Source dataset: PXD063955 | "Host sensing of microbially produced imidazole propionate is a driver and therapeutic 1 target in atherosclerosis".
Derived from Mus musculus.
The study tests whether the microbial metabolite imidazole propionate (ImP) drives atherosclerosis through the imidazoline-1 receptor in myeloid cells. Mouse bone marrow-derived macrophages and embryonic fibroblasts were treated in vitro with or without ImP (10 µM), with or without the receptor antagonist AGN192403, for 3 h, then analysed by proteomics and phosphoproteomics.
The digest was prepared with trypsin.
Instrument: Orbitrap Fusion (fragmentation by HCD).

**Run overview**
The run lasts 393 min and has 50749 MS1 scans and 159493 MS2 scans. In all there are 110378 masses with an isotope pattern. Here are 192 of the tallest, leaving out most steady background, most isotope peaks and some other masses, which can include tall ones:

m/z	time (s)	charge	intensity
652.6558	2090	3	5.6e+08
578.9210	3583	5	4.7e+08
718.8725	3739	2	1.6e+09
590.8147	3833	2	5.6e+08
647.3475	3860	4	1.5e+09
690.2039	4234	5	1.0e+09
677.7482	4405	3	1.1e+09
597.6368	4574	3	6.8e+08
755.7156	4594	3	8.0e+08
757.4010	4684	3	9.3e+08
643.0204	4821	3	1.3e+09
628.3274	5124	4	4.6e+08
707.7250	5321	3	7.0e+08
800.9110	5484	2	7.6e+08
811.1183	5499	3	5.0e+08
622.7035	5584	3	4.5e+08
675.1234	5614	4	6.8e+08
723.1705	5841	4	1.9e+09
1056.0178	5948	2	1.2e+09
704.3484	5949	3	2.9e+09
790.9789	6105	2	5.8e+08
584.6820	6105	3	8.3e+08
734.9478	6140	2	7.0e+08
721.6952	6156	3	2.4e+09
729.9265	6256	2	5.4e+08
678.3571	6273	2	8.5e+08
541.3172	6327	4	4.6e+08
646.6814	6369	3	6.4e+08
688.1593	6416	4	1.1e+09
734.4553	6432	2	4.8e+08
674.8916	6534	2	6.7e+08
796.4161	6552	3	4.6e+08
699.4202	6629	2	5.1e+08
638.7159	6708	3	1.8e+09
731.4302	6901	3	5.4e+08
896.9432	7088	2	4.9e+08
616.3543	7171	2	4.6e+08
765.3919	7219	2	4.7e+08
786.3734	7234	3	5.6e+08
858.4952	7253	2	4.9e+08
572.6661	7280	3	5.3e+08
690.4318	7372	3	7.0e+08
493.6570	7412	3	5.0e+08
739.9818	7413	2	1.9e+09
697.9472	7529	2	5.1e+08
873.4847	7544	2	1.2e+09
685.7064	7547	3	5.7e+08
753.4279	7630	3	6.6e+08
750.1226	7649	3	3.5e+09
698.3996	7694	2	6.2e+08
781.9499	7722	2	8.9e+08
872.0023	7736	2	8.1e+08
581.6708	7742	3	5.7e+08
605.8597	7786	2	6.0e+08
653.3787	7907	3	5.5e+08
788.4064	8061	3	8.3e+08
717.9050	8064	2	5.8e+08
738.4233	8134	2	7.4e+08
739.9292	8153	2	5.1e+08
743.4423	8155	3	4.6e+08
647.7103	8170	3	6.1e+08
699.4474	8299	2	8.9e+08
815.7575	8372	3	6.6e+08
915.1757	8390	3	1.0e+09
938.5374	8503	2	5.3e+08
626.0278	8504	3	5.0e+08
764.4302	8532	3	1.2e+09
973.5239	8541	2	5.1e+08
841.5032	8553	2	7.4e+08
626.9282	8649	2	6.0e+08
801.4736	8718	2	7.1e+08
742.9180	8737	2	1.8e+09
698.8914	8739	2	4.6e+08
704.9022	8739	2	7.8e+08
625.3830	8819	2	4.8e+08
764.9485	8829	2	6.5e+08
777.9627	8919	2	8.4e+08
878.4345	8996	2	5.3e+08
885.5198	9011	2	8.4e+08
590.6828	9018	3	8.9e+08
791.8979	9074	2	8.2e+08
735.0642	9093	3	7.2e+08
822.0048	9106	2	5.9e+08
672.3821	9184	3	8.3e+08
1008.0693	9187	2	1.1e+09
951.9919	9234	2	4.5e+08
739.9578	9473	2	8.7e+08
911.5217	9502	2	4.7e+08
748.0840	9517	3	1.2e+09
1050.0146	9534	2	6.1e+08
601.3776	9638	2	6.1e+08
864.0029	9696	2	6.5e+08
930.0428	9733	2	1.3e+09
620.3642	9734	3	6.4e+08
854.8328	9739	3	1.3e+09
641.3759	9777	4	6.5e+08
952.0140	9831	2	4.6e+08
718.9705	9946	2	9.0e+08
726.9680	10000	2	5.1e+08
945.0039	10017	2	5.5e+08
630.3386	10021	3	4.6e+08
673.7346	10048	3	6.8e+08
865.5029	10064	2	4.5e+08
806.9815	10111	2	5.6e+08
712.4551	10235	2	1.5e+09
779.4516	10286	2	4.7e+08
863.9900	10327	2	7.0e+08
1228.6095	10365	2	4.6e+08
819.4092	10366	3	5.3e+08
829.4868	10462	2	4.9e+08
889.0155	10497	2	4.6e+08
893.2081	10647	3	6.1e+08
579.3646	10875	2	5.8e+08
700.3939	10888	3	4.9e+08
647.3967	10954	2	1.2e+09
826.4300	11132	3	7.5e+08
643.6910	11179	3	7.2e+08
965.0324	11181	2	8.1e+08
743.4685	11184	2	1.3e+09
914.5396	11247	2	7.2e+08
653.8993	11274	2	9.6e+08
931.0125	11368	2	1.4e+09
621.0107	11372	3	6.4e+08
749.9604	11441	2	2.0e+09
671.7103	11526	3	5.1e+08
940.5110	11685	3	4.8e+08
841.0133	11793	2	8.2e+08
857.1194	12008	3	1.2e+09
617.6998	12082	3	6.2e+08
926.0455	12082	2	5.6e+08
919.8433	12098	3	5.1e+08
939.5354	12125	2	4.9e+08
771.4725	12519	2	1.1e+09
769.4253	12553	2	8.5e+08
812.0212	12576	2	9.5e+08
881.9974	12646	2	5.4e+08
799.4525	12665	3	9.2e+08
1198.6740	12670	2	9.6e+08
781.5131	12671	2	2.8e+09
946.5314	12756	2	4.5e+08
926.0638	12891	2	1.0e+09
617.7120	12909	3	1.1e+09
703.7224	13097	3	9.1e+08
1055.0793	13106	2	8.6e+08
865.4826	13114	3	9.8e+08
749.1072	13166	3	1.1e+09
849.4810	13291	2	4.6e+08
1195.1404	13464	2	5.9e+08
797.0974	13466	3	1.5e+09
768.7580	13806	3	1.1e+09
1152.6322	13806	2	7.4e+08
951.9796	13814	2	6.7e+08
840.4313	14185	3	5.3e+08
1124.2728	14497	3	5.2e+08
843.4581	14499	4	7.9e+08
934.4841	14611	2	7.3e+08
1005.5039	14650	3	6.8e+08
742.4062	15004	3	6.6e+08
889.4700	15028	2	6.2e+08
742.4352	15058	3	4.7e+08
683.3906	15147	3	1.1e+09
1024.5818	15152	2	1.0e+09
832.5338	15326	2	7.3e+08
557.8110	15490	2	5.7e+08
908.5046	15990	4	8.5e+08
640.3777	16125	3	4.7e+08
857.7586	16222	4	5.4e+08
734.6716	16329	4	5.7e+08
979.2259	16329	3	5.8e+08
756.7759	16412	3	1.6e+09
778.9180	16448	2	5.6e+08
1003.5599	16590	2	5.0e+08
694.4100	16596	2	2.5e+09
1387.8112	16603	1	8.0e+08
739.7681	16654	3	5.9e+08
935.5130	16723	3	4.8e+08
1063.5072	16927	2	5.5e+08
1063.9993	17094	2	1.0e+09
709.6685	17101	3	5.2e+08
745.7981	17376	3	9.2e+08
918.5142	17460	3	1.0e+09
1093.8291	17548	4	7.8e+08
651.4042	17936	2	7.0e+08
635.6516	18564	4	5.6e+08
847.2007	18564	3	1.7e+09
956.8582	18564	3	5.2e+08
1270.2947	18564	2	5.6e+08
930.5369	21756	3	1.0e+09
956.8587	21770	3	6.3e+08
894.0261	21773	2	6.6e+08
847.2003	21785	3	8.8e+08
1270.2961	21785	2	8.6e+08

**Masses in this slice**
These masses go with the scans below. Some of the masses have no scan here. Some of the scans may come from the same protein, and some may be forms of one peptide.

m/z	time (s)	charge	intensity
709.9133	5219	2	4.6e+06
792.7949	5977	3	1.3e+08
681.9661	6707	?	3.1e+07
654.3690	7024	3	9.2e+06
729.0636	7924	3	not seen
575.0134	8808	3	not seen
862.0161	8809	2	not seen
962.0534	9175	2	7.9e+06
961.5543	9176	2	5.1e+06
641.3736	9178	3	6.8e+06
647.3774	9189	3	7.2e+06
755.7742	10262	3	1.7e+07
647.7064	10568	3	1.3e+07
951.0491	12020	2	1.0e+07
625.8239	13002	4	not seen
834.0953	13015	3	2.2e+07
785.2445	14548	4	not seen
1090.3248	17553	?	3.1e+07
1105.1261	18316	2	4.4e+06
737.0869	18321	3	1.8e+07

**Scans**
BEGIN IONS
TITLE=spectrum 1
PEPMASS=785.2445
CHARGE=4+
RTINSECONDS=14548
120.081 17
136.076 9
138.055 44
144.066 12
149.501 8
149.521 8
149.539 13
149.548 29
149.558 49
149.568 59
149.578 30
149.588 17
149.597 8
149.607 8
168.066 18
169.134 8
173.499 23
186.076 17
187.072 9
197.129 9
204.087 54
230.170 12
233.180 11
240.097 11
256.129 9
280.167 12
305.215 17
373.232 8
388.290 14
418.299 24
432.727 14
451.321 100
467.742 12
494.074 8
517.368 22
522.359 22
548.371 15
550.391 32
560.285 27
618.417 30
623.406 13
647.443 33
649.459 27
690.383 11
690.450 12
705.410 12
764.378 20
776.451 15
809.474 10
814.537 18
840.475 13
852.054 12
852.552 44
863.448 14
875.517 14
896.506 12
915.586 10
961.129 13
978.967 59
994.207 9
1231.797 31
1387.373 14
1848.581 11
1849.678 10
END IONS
What each peak is: {"y(1) +K[TMTpro]": 451.321, "y(2) +V": 550.391, "y(3) +V": 649.459, "y(9)": 1231.797, "y(13)(2+)": 961.129, "b(1) +[TMTpro]-L": 418.299, "b(2) +V": 517.368, "b(3) +T": 618.417, "b(5) +PV": 814.537, "b(6) +T": 915.586, "b(11)(2+)": 852.552, "oxonium HexNAc fragment": 138.055, "oxonium HexNAc fragment": 144.066, "oxonium HexNAc-2H2O": 168.066, "oxonium HexNAc-H2O": 186.076, "oxonium HexNAc": 204.087, "Y0(3+)": 978.967, "int(PV-28)": 169.134, "int(PV)": 197.129, "int(SAVK[TMTpro])": 690.450, "cleaved tag": 305.215}
Possible identities:
1. [TMTpro]-LVTPVTVSAVK[TMTpro]PAVTTLVVK[TMTpro], carrying O-linked sugar of composition HexNAc1 (+203.079 Da) at an undetermined site (0.90)

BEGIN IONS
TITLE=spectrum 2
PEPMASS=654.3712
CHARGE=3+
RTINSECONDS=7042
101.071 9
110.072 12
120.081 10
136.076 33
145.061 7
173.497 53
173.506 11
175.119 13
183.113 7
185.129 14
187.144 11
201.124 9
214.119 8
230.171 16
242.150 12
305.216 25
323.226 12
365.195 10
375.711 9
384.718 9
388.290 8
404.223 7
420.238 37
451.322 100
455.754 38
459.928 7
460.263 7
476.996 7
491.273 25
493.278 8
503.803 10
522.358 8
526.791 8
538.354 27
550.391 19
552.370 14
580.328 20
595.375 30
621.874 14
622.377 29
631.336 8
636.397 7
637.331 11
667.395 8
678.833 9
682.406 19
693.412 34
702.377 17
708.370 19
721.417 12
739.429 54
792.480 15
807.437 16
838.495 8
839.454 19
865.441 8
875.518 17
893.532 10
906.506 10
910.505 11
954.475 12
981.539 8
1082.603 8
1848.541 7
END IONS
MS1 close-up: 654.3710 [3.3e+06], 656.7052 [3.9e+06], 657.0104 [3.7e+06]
What each peak is: {"y(1) +K[TMTpro]": 451.322, "y(2) +S": 538.354, "y(3) +G": 595.375, "y(4) +S": 682.406, "y(5) +G": 739.429, "y(6) +V": 838.495, "b(2) +LA": 185.129, "b(3) +G": 242.150, "b(11)": 910.505, "b(12) +A": 981.539, "y(5)-18": 721.417, "int(AAA)": 214.119, "cleaved tag": 305.216}
Possible identities:
1. LAGASPATVAAAAAVGSGSK[TMTpro] (0.99)

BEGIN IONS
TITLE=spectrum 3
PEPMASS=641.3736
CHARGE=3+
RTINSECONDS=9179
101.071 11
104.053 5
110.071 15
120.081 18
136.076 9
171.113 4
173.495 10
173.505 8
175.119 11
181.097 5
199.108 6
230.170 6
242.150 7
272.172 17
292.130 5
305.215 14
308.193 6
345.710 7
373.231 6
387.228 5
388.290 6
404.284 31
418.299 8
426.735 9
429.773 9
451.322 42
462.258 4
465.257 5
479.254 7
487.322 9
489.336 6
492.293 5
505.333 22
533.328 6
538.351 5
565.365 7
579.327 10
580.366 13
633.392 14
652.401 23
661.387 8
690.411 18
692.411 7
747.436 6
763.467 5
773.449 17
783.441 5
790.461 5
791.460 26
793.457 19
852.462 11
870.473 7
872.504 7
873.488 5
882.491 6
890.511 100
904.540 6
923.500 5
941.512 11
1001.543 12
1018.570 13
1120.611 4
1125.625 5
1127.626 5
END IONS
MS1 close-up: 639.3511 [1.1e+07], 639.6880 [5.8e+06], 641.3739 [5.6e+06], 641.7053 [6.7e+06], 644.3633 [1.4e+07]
What each peak is: {"y(1) +R": 175.119, "y(4) +YQI": 579.327, "y(5) +L": 692.411, "y(6) +T": 793.457, "y(7) +P": 890.511, "y(8) +Q": 1018.570, "b(1) +[TMTpro]-V": 404.284, "b(2) +T": 505.333, "b(3) +Q": 633.392, "b(4) +G": 690.411, "b(5) +T": 791.460, "b(6) +L": 904.540, "y(7)-18": 872.504, "y(7)-17": 873.488, "y(8)-17": 1001.543, "b(2)-18": 487.322, "b(5)-18": 773.449, "a(5)": 763.467, "int(PT-28)": 171.113, "int(PT-18)": 181.097, "int(PT)": 199.108, "int(LQ)": 242.150, "int(YQ)": 292.130, "imm Q": 101.071, "imm Y": 136.076, "cleaved tag": 305.215}
Possible identities:
1. [TMTpro]-VTQGTLQPTLYQIR (0.99)
Another precursor seems to contribute: [TMTpro]-VTFMSAVSSQEK[TMTpro], 3+, precursor 641.36. Ions: y(1) 451.322, y(2) 580.366, b(3) 652.401, b(4) 783.441, b(5) 870.473, y(5) 882.491, b(6) 941.512

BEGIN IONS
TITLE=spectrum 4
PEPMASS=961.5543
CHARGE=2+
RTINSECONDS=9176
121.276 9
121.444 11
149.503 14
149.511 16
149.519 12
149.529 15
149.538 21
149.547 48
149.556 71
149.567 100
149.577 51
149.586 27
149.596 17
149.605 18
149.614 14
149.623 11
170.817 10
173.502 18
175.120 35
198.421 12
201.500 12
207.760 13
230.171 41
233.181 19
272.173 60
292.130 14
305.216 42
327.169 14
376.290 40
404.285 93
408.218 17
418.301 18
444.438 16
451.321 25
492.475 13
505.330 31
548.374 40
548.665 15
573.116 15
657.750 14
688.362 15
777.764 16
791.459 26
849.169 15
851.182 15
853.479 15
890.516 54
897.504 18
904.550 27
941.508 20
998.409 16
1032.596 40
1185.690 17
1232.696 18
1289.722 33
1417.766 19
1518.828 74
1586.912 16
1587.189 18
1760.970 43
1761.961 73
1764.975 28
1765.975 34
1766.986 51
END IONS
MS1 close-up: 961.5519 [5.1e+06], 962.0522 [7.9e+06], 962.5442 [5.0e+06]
Same neutral mass as scan 3, in a different charge state and at about the same time. Shared peaks include scan 3's b(1), b(2), b(5), b(6), y(1) and y(7).
What each peak is: {"y(1) +R": 175.120, "y(7)": 890.516, "y(10) +TLQ": 1232.696, "y(11) +G": 1289.722, "y(12) +Q": 1417.766, "y(13) +T": 1518.828, "b(1) +[TMTpro]-V": 404.285, "b(2) +T": 505.330, "b(5) +QGT": 791.459, "b(6) +L": 904.550, "b(7) +Q": 1032.596, "a(1)": 376.290, "int(QPT)": 327.169, "cleaved tag": 305.216}
Possible identities:
1. [TMTpro]-VTQGTLQPTLYQIR (0.99)

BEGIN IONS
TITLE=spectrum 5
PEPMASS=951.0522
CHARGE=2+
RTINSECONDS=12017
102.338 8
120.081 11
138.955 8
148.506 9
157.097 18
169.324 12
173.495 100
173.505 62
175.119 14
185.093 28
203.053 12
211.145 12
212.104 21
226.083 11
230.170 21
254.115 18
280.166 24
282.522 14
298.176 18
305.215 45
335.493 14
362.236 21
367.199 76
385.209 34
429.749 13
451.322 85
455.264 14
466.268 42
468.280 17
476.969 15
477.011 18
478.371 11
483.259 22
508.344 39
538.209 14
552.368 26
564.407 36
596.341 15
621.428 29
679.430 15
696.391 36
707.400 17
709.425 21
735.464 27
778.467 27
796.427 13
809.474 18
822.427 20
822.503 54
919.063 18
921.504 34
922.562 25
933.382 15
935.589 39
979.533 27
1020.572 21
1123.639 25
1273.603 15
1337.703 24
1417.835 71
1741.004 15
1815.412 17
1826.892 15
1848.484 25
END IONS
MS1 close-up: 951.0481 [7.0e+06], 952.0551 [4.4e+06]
What each peak is: {"y(1) +K[TMTpro]": 451.322, "y(2) +G": 508.344, "y(3) +L": 621.428, "y(4) +N": 735.464, "y(5) +S": 822.503, "y(6) +I": 935.589, "y(12)": 1417.835, "y(12)(2+)": 709.425, "b(2) +SP": 185.093, "b(3) +I": 298.176, "b(4) +S": 385.209, "b(3)-18": 280.166, "b(4)-18": 367.199, "b(5)-18": 466.268, "a(2)": 157.097, "int(PGG)": 212.104, "int(PGGSAL)": 483.259, "cleaved tag": 305.215}
Possible identities:
1. SPISVPGGSALISNLGK[TMTpro] (0.99)

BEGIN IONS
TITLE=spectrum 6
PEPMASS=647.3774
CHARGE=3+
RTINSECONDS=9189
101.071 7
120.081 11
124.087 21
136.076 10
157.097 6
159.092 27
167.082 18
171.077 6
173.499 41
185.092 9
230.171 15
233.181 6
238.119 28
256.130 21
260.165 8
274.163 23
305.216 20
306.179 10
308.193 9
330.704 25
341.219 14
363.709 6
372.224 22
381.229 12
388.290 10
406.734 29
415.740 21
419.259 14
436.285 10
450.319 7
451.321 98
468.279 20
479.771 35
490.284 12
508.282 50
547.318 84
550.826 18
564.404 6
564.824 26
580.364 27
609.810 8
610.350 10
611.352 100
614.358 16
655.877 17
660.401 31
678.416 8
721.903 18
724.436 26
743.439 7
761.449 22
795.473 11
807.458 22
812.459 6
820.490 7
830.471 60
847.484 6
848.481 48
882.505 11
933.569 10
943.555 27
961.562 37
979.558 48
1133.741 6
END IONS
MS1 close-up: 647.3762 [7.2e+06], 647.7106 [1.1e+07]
What each peak is: {"y(1) +K[TMTpro]": 451.321, "y(2) +C[Carbamidomethyl]": 611.352, "y(2)(2+)": 306.179, "y(3) +I": 724.436, "y(4) +A": 795.473, "y(5) +S": 882.505, "y(6) +P": 979.558, "y(6)(2+)": 490.284, "b(1) +[TMTpro]-N": 419.259, "b(2) +Q": 547.318, "b(3) +L": 660.401, "b(4) +T": 761.449, "b(5) +S": 848.481, "b(6) +L": 961.562, "b(4)-18": 743.439, "b(5)-18": 830.471, "b(6)-18": 943.555, "a(5)": 820.490, "a(6)": 933.569, "int(PS-28)": 157.097, "int(PS-18)": 167.082, "int(PS)": 185.092, "int(PSA-18)": 238.119, "int(PSA)": 256.130, "imm Q": 101.071, "cleaved tag": 305.216}
Possible identities:
1. [TMTpro]-NQLTSLPSAIC[Carbamidomethyl]K[TMTpro] (0.99)

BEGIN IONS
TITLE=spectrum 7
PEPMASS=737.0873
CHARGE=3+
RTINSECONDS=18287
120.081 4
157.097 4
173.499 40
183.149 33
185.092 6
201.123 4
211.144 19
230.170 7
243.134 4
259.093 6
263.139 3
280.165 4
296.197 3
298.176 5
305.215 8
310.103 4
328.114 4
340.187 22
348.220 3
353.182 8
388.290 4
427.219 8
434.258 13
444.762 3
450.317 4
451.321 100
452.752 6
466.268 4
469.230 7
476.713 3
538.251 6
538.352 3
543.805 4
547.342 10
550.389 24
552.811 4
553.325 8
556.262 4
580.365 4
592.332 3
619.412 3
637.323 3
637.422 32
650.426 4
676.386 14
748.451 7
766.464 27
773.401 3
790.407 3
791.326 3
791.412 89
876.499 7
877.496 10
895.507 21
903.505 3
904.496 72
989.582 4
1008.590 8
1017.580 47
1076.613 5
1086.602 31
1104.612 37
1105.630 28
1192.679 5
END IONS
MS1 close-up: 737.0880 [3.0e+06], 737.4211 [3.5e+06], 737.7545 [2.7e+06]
What each peak is: {"y(1) +K[TMTpro]": 451.321, "y(2) +V": 550.389, "y(3) +S": 637.422, "y(4) +E": 766.464, "y(5) +E": 895.507, "y(6) +L": 1008.590, "y(7)(2+) +P": 553.325, "y(8) +S": 1192.679, "b(1) +[TMTpro]-E": 434.258, "b(2) +L": 547.342, "b(3) +E": 676.386, "b(4) +D": 791.412, "b(5) +L": 904.496, "b(6) +L": 1017.580, "b(7) +S": 1104.612, "y(3)-18": 619.412, "y(4)-18": 748.451, "y(5)-18": 877.496, "b(4)-18": 773.401, "b(7)-18": 1086.602, "a(5)": 876.499, "a(6)": 989.582, "a(7)": 1076.613, "int(SP-28)": 157.097, "int(PL-28)": 183.149, "int(SP)": 185.092, "int(LS)": 201.123, "int(PL)": 211.144, "int(LE)": 243.134, "int(EE)": 259.093, "int(LSP-18)": 280.165, "int(LSP)": 298.176, "int(PLE)": 340.187, "int(SPLE)": 427.219, "int(PLEE)": 469.230, "int(PLEES)": 556.262, "cleaved tag": 305.215}
Possible identities:
1. [TMTpro]-ELEDLLSPLEESVK[TMTpro] (0.99)

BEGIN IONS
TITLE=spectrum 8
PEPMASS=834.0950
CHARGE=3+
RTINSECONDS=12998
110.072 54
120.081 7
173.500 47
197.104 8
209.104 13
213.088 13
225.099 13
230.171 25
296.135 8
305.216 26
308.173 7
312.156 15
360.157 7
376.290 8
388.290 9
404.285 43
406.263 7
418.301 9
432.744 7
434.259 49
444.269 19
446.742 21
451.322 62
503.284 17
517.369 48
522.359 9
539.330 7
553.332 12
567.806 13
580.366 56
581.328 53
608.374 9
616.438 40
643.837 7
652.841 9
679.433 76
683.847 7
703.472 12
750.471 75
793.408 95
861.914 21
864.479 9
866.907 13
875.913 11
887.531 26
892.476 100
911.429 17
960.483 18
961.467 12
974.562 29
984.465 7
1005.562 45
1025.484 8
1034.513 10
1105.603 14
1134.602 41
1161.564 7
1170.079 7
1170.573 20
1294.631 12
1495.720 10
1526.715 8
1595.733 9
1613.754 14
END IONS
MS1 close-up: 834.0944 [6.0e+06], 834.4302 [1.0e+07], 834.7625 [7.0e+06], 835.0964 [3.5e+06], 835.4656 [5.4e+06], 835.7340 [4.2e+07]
What each peak is: {"y(1) +K[TMTpro]": 451.322, "y(2) +E": 580.366, "y(3) +V": 679.433, "y(4) +A": 750.471, "y(5) +H": 887.531, "y(5)(2+)": 444.269, "y(6) +S": 974.562, "y(7) +M": 1105.603, "y(9)(2+) +C[Carbamidomethyl]T": 683.847, "y(10) +E": 1495.720, "y(14)(2+)": 960.483, "b(1) +[TMTpro]-E": 434.259, "b(2) +F": 581.328, "b(4) +PD": 793.408, "b(5) +V": 892.476, "b(6) +L": 1005.562, "b(7) +E": 1134.602, "b(8) +C[Carbamidomethyl]": 1294.631, "b(10) +TM": 1526.715, "b(11) +S": 1613.754, "b(12)(2+) +H": 875.913, "b(13)(2+) +A": 911.429, "b(15)(2+) +VE": 1025.484, "b(11)-18": 1595.733, "b(12)-18(2+)": 866.907, "a(1)": 406.263, "a(2)": 553.332, "a(5)": 864.479, "int(SH-28)": 197.104, "int(HA)": 209.104, "int(PD)": 213.088, "int(SH)": 225.099, "int(SHA)": 296.135, "int(HAV)": 308.173, "int(PDV)": 312.156, "int(FPD)": 360.157, "imm H": 110.072, "imm F": 120.081, "cleaved tag": 305.216}
Possible identities:
1. [TMTpro]-EFPDVLEC[Carbamidomethyl]TMSHAVEK[TMTpro] (0.99)

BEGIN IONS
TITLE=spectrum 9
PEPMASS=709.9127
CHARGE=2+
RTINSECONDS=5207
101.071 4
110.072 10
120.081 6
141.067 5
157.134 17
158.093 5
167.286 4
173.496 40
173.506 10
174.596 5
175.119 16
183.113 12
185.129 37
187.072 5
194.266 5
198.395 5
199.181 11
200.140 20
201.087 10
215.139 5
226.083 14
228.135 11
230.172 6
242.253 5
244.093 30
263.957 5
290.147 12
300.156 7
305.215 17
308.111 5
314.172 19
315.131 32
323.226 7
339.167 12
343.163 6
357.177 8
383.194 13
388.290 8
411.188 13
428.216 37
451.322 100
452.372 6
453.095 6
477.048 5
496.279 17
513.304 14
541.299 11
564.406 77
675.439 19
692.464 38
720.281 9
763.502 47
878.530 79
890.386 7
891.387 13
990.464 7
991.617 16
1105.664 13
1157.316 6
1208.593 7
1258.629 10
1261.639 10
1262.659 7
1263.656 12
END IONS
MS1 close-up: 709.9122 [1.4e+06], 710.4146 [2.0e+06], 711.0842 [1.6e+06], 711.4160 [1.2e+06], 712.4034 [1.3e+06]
What each peak is: {"y(1) +K[TMTpro]": 451.322, "y(2) +L": 564.406, "y(3) +Q": 692.464, "y(4) +A": 763.502, "y(5) +D": 878.530, "y(6) +I": 991.617, "y(7) +N": 1105.664, "b(2) +LA": 185.129, "b(3) +E": 314.172, "b(4) +N": 428.216, "b(5) +I": 541.299, "y(3)-17": 675.439, "b(4)-17": 411.188, "a(2)": 157.134, "a(5)": 513.304, "int(DA)": 187.072, "int(NI-28)": 200.140, "int(AE)": 201.087, "int(EN-18)": 226.083, "int(NI)": 228.135, "int(EN)": 244.093, "int(IDA)": 300.156, "int(AEN)": 315.131, "int(ENI-18)": 339.167, "int(NID)": 343.163, "int(ENI)": 357.177, "imm Q": 101.071, "cleaved tag": 305.215}
Possible identities:
1. LAENIDAQLK[TMTpro] (0.99)

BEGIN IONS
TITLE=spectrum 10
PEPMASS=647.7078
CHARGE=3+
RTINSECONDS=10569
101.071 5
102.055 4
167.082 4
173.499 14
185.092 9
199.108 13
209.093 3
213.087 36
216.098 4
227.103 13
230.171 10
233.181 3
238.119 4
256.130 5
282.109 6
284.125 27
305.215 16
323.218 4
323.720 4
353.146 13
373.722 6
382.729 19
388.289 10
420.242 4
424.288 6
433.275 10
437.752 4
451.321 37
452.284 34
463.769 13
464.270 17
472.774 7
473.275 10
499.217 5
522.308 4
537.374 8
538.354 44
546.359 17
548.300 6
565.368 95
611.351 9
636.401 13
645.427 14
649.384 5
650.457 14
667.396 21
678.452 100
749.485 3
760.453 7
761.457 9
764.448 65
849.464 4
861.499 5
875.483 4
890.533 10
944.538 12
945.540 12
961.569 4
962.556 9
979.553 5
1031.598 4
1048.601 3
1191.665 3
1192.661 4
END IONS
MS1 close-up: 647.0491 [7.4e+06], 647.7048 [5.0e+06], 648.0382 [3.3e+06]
What each peak is: {"y(1) +K[TMTpro]": 451.321, "y(2) +C[Carbamidomethyl]": 611.351, "y(6)": 979.553, "b(1) +[TMTpro]-N[Deamidated]": 420.242, "b(2) +Q": 548.300, "b(5) +LTS": 849.464, "b(6) +L": 962.556, "b(6)-18": 944.538, "imm Q": 101.071, "cleaved tag": 305.215, "b(6)-18 M+1": 945.540}
Possible identities:
1. [TMTpro]-N[Deamidated]QLTSLPSAIC[Carbamidomethyl]K[TMTpro] (0.45)

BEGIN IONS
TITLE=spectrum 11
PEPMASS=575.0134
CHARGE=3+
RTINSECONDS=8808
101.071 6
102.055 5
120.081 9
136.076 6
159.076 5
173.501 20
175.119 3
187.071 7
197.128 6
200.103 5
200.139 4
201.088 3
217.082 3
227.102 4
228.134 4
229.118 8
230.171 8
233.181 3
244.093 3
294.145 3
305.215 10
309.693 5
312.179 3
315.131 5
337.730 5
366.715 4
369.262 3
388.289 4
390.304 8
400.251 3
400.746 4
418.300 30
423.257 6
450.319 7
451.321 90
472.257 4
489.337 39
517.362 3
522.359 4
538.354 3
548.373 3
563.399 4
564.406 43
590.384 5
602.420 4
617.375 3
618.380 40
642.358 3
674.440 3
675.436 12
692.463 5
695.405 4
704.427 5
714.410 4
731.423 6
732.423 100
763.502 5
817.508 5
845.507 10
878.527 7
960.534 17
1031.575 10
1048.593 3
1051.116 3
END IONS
Compared with scan 9, this peptide measures about 304.21 Da heavier. Recurring here: that scan's y(1), y(2), y(3), y(4) and y(5). Shifted by that mass: scan 9's b(2) to 489.337, b(3) to 618.380, b(4) to 732.423, b(5) to 845.507.
What each peak is: {"y(1) +K[TMTpro]": 451.321, "y(2) +L": 564.406, "y(3) +Q": 692.463, "y(4) +A": 763.502, "y(5) +D": 878.527, "b(1) +[TMTpro]-L": 418.300, "b(2) +A": 489.337, "b(3) +E": 618.380, "b(4) +N": 732.423, "b(5) +I": 845.507, "b(6) +D": 960.534, "b(7) +A": 1031.575, "y(3)-17": 675.436, "b(4)-18": 714.410, "a(1)": 390.304, "a(3)": 590.384, "a(4)": 704.427, "a(5)": 817.508, "int(DA-28)": 159.076, "int(DA)": 187.071, "int(AQ)": 200.103, "int(NI-28)": 200.139, "int(AE)": 201.088, "int(NI)": 228.134, "int(ID)": 229.118, "int(EN)": 244.093, "int(AEN)": 315.131, "imm Q": 101.071, "imm E": 102.055, "cleaved tag": 305.215}
Possible identities:
1. [TMTpro]-LAENIDAQLK[TMTpro] (0.99)

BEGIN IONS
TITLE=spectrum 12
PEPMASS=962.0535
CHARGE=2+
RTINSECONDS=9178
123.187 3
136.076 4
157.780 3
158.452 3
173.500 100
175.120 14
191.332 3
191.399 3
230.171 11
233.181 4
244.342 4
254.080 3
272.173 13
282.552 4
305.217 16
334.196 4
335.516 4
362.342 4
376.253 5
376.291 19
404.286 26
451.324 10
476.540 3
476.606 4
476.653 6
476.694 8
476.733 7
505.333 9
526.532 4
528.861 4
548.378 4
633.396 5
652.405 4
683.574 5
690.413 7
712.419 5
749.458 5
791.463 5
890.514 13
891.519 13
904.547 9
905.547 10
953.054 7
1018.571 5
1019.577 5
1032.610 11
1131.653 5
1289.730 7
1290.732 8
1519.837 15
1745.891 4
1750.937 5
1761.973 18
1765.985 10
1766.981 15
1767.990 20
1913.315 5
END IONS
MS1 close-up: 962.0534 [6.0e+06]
What each peak is: {"y(1) +R": 175.120, "y(7)": 890.514, "y(8) +Q": 1018.571, "y(9) +L": 1131.653, "y(11) +GT": 1289.730, "b(1) +[TMTpro]-V": 404.286, "b(2) +T": 505.333, "b(3) +Q": 633.396, "b(4) +G": 690.413, "b(5) +T": 791.463, "b(6) +L": 904.547, "b(7) +Q": 1032.610, "a(1)": 376.291, "prec-17(2+)": 953.054, "imm Y": 136.076, "cleaved tag": 305.217, "y(7) M+1": 891.519, "b(6) M+1": 905.547, "y(8) M+1": 1019.577, "y(11) M+1": 1290.732}
Possible identities:
1. [TMTpro]-VTQGTLQPTLYQIR as its M+1 isotope (0.99)

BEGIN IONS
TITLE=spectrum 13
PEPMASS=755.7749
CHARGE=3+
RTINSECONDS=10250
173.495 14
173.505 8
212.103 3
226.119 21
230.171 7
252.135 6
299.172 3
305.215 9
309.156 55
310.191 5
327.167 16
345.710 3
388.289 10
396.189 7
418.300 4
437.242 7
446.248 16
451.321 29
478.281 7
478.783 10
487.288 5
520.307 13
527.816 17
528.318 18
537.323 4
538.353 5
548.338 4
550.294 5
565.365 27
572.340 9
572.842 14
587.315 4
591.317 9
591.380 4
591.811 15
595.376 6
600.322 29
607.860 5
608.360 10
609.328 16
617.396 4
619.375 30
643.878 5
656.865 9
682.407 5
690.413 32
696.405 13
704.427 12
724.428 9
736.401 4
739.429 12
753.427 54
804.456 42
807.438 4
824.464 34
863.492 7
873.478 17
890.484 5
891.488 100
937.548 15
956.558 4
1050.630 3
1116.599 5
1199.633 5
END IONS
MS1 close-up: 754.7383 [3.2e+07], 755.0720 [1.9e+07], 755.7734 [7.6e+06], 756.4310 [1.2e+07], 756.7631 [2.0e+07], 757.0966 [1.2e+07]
Compared with scan 2, the neutral mass is about 304.21 Da heavier. Shared peaks include scan 2's y(1), y(2), y(3), y(4) and y(5).
What each peak is: {"y(1) +K[TMTpro]": 451.321, "y(2) +S": 538.353, "y(3) +G": 595.376, "y(4) +S": 682.407, "y(5) +G": 739.429, "b(1) +[TMTpro]-L": 418.300, "b(4) +AGA": 617.396, "b(5) +S": 704.427, "cleaved tag": 305.215}
Possible identities:
1. [TMTpro]-LAGASPATVAAAAAVGSGSK[TMTpro] (0.90)

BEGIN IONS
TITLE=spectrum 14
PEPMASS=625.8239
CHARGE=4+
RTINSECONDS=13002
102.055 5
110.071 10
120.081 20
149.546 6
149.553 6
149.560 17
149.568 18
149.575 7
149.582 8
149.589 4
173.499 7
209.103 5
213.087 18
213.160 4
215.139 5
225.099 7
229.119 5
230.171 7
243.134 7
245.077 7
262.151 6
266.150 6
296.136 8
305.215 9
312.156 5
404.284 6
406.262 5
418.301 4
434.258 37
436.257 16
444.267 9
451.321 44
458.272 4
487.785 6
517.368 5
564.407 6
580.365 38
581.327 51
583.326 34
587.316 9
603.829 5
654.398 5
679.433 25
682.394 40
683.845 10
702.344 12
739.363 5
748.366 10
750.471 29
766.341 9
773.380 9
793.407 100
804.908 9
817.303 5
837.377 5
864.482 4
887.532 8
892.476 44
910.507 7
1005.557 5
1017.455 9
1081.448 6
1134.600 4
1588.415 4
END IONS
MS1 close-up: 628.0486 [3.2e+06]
Same neutral mass as scan 8, at another charge and at about the same time. The peaks in common include scan 8's b(7), y(1), y(2), y(3), y(4), y(5), y(5)(2+) and y(9)(2+).
What each peak is: {"y(1) +K[TMTpro]": 451.321, "y(2) +E": 580.365, "y(3) +V": 679.433, "y(4) +A": 750.471, "y(5) +H": 887.532, "y(5)(2+)": 444.267, "y(6)(2+) +S": 487.785, "y(8)(2+) +TM": 603.829, "y(9)(2+) +C[Carbamidomethyl]": 683.845, "y(10)(2+) +E": 748.366, "y(11)(2+) +L": 804.908, "b(1) +[TMTpro]-E": 434.258, "b(2) +F": 581.327, "b(4) +PD": 793.407, "b(5) +V": 892.476, "b(6) +L": 1005.557, "b(7) +E": 1134.600, "y(10)-18(2+)": 739.363, "a(1)": 406.262, "a(5)": 864.482, "int(HA)": 209.103, "int(PD)": 213.087, "int(VL)": 213.160, "int(LE-28)": 215.139, "int(SH)": 225.099, "int(VE)": 229.119, "int(LE)": 243.134, "int(SHA)": 296.136, "int(PDV)": 312.156, "imm E": 102.055, "imm H": 110.071, "imm F": 120.081, "cleaved tag": 305.215}
Possible identities:
1. [TMTpro]-EFPDVLEC[Carbamidomethyl]TMSHAVEK[TMTpro] (0.99)

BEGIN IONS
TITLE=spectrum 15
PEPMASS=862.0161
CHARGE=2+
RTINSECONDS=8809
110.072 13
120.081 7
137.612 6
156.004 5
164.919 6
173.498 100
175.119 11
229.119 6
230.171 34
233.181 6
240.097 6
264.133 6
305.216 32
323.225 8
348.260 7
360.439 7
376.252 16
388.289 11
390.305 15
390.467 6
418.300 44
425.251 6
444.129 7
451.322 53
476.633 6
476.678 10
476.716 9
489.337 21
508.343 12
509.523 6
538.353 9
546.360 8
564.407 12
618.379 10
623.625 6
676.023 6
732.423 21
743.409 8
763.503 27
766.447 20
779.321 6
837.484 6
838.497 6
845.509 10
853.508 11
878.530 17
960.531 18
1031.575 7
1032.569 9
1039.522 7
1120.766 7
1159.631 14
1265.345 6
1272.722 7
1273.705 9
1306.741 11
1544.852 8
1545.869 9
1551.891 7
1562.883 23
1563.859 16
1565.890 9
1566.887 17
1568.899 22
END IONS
The same neutral mass as scan 11, at another charge and at about the same time. Recurring here: scan 11's b(4), b(5), b(6), b(7), y(1), y(2), y(4) and y(5).
What each peak is: {"y(1) +K[TMTpro]": 451.322, "y(2) +L": 564.407, "y(4) +AQ": 763.503, "y(5) +D": 878.530, "b(1) +[TMTpro]-L": 418.300, "b(2) +A": 489.337, "b(3) +E": 618.379, "b(4) +N": 732.423, "b(5) +I": 845.509, "b(6) +D": 960.531, "b(7) +A": 1031.575, "b(8) +Q": 1159.631, "b(9) +L": 1272.722, "a(1)": 390.305, "prec-17(2+)": 853.508, "cleaved tag": 305.216, "b(7) M+1": 1032.569}
Possible identities:
1. [TMTpro]-LAENIDAQLK[TMTpro] (0.99)

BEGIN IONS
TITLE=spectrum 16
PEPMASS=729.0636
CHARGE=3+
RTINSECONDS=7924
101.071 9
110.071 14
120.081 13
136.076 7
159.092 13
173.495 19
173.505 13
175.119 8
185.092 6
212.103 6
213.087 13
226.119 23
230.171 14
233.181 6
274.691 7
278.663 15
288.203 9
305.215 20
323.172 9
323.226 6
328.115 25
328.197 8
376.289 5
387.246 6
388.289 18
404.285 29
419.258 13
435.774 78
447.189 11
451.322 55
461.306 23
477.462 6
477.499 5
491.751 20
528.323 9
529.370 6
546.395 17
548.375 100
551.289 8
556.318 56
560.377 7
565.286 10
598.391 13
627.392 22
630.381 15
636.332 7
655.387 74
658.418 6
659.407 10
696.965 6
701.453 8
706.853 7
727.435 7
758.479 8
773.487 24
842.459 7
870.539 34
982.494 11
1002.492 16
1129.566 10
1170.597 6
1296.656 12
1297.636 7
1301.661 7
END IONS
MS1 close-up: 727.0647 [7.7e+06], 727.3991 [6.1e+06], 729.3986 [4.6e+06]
What each peak is: {"y(1) +K[TMTpro]": 451.322, "y(2) +P": 548.375, "y(2)(2+)": 274.691, "y(4) +PQ": 773.487, "y(4)(2+)": 387.246, "y(5) +P": 870.539, "y(5)(2+)": 435.774, "b(1) +[TMTpro]-N": 419.258, "b(2) +H": 556.318, "b(2)(2+)": 278.663, "b(3) +V": 655.387, "b(3)(2+)": 328.197, "b(6) +PDD": 982.494, "b(6)(2+)": 491.751, "b(7) +F": 1129.566, "b(7)(2+)": 565.286, "b(9)(2+) +WP": 706.853, "y(3)-17": 659.407, "b(8)-18": 1297.636, "a(2)": 528.323, "a(3)": 627.392, "int(PD-28)": 185.092, "int(PD)": 213.087, "int(PQ)": 226.119, "int(PPQ)": 323.172, "int(PDD)": 328.115, "imm Q": 101.071, "imm H": 110.071, "imm F": 120.081, "imm W": 159.092, "cleaved tag": 305.215}
Possible identities:
1. [TMTpro]-NHVPDDFWPPQPK[TMTpro] (0.99)

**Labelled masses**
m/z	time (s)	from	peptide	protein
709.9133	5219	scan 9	LAENIDAQLK[TMTpro]	Nup62
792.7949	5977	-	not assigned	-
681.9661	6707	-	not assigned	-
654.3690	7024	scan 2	LAGASPATVAAAAAVGSGSK[TMTpro]	Flii
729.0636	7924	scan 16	[TMTpro]-NHVPDDFWPPQPK[TMTpro]	Flii
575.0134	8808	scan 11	[TMTpro]-LAENIDAQLK[TMTpro]	Nup62
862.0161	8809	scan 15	[TMTpro]-LAENIDAQLK[TMTpro]	Nup62
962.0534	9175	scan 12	[TMTpro]-VTQGTLQPTLYQIR as its M+1 isotope	Flii
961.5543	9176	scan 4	[TMTpro]-VTQGTLQPTLYQIR	Flii
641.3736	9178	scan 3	[TMTpro]-VTQGTLQPTLYQIR	Flii
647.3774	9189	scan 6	[TMTpro]-NQLTSLPSAIC[Carbamidomethyl]K[TMTpro]	Flii
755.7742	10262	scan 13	[TMTpro]-LAGASPATVAAAAAVGSGSK[TMTpro]	Flii
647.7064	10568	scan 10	[TMTpro]-N[Deamidated]QLTSLPSAIC[Carbamidomethyl]K[TMTpro] (only a guess)	Flii, if the peptide is right
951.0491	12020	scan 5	SPISVPGGSALISNLGK[TMTpro]	Hcfc1
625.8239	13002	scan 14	[TMTpro]-EFPDVLEC[Carbamidomethyl]TMSHAVEK[TMTpro]	Gclm
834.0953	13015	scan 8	[TMTpro]-EFPDVLEC[Carbamidomethyl]TMSHAVEK[TMTpro]	Gclm
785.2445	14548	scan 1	[TMTpro]-LVTPVTVSAVK[TMTpro]PAVTTLVVK[TMTpro] with O-linked sugar of composition HexNAc1 (+203.079 Da); the site is not settled	Hcfc1
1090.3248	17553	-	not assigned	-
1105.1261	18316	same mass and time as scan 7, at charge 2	[TMTpro]-ELEDLLSPLEESVK[TMTpro]	Nup62
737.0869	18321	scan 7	[TMTpro]-ELEDLLSPLEESVK[TMTpro]	Nup62

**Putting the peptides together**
- Scans 1 and 5: 2 peptides of Host cell factor 1 (Hcfc1, Q61191). These scans cover residues 666-682 and 856-875 of its 2045 residues.
- Scans 2, 3, 4, 6, 12, 13 and 16: 4 peptides of Protein flightless-1 homolog (Flii, Q9JJ28). These scans cover residues 279-290, 402-421, 715-727 and 1049-1062 of its 1271 residues. Scan 10 may belong here too.
- Scans 7, 9, 11 and 15: 2 peptides of Nuclear pore glycoprotein p62 (Nup62, Q63850). These scans cover residues 406-419 and 440-449 of its 526 residues.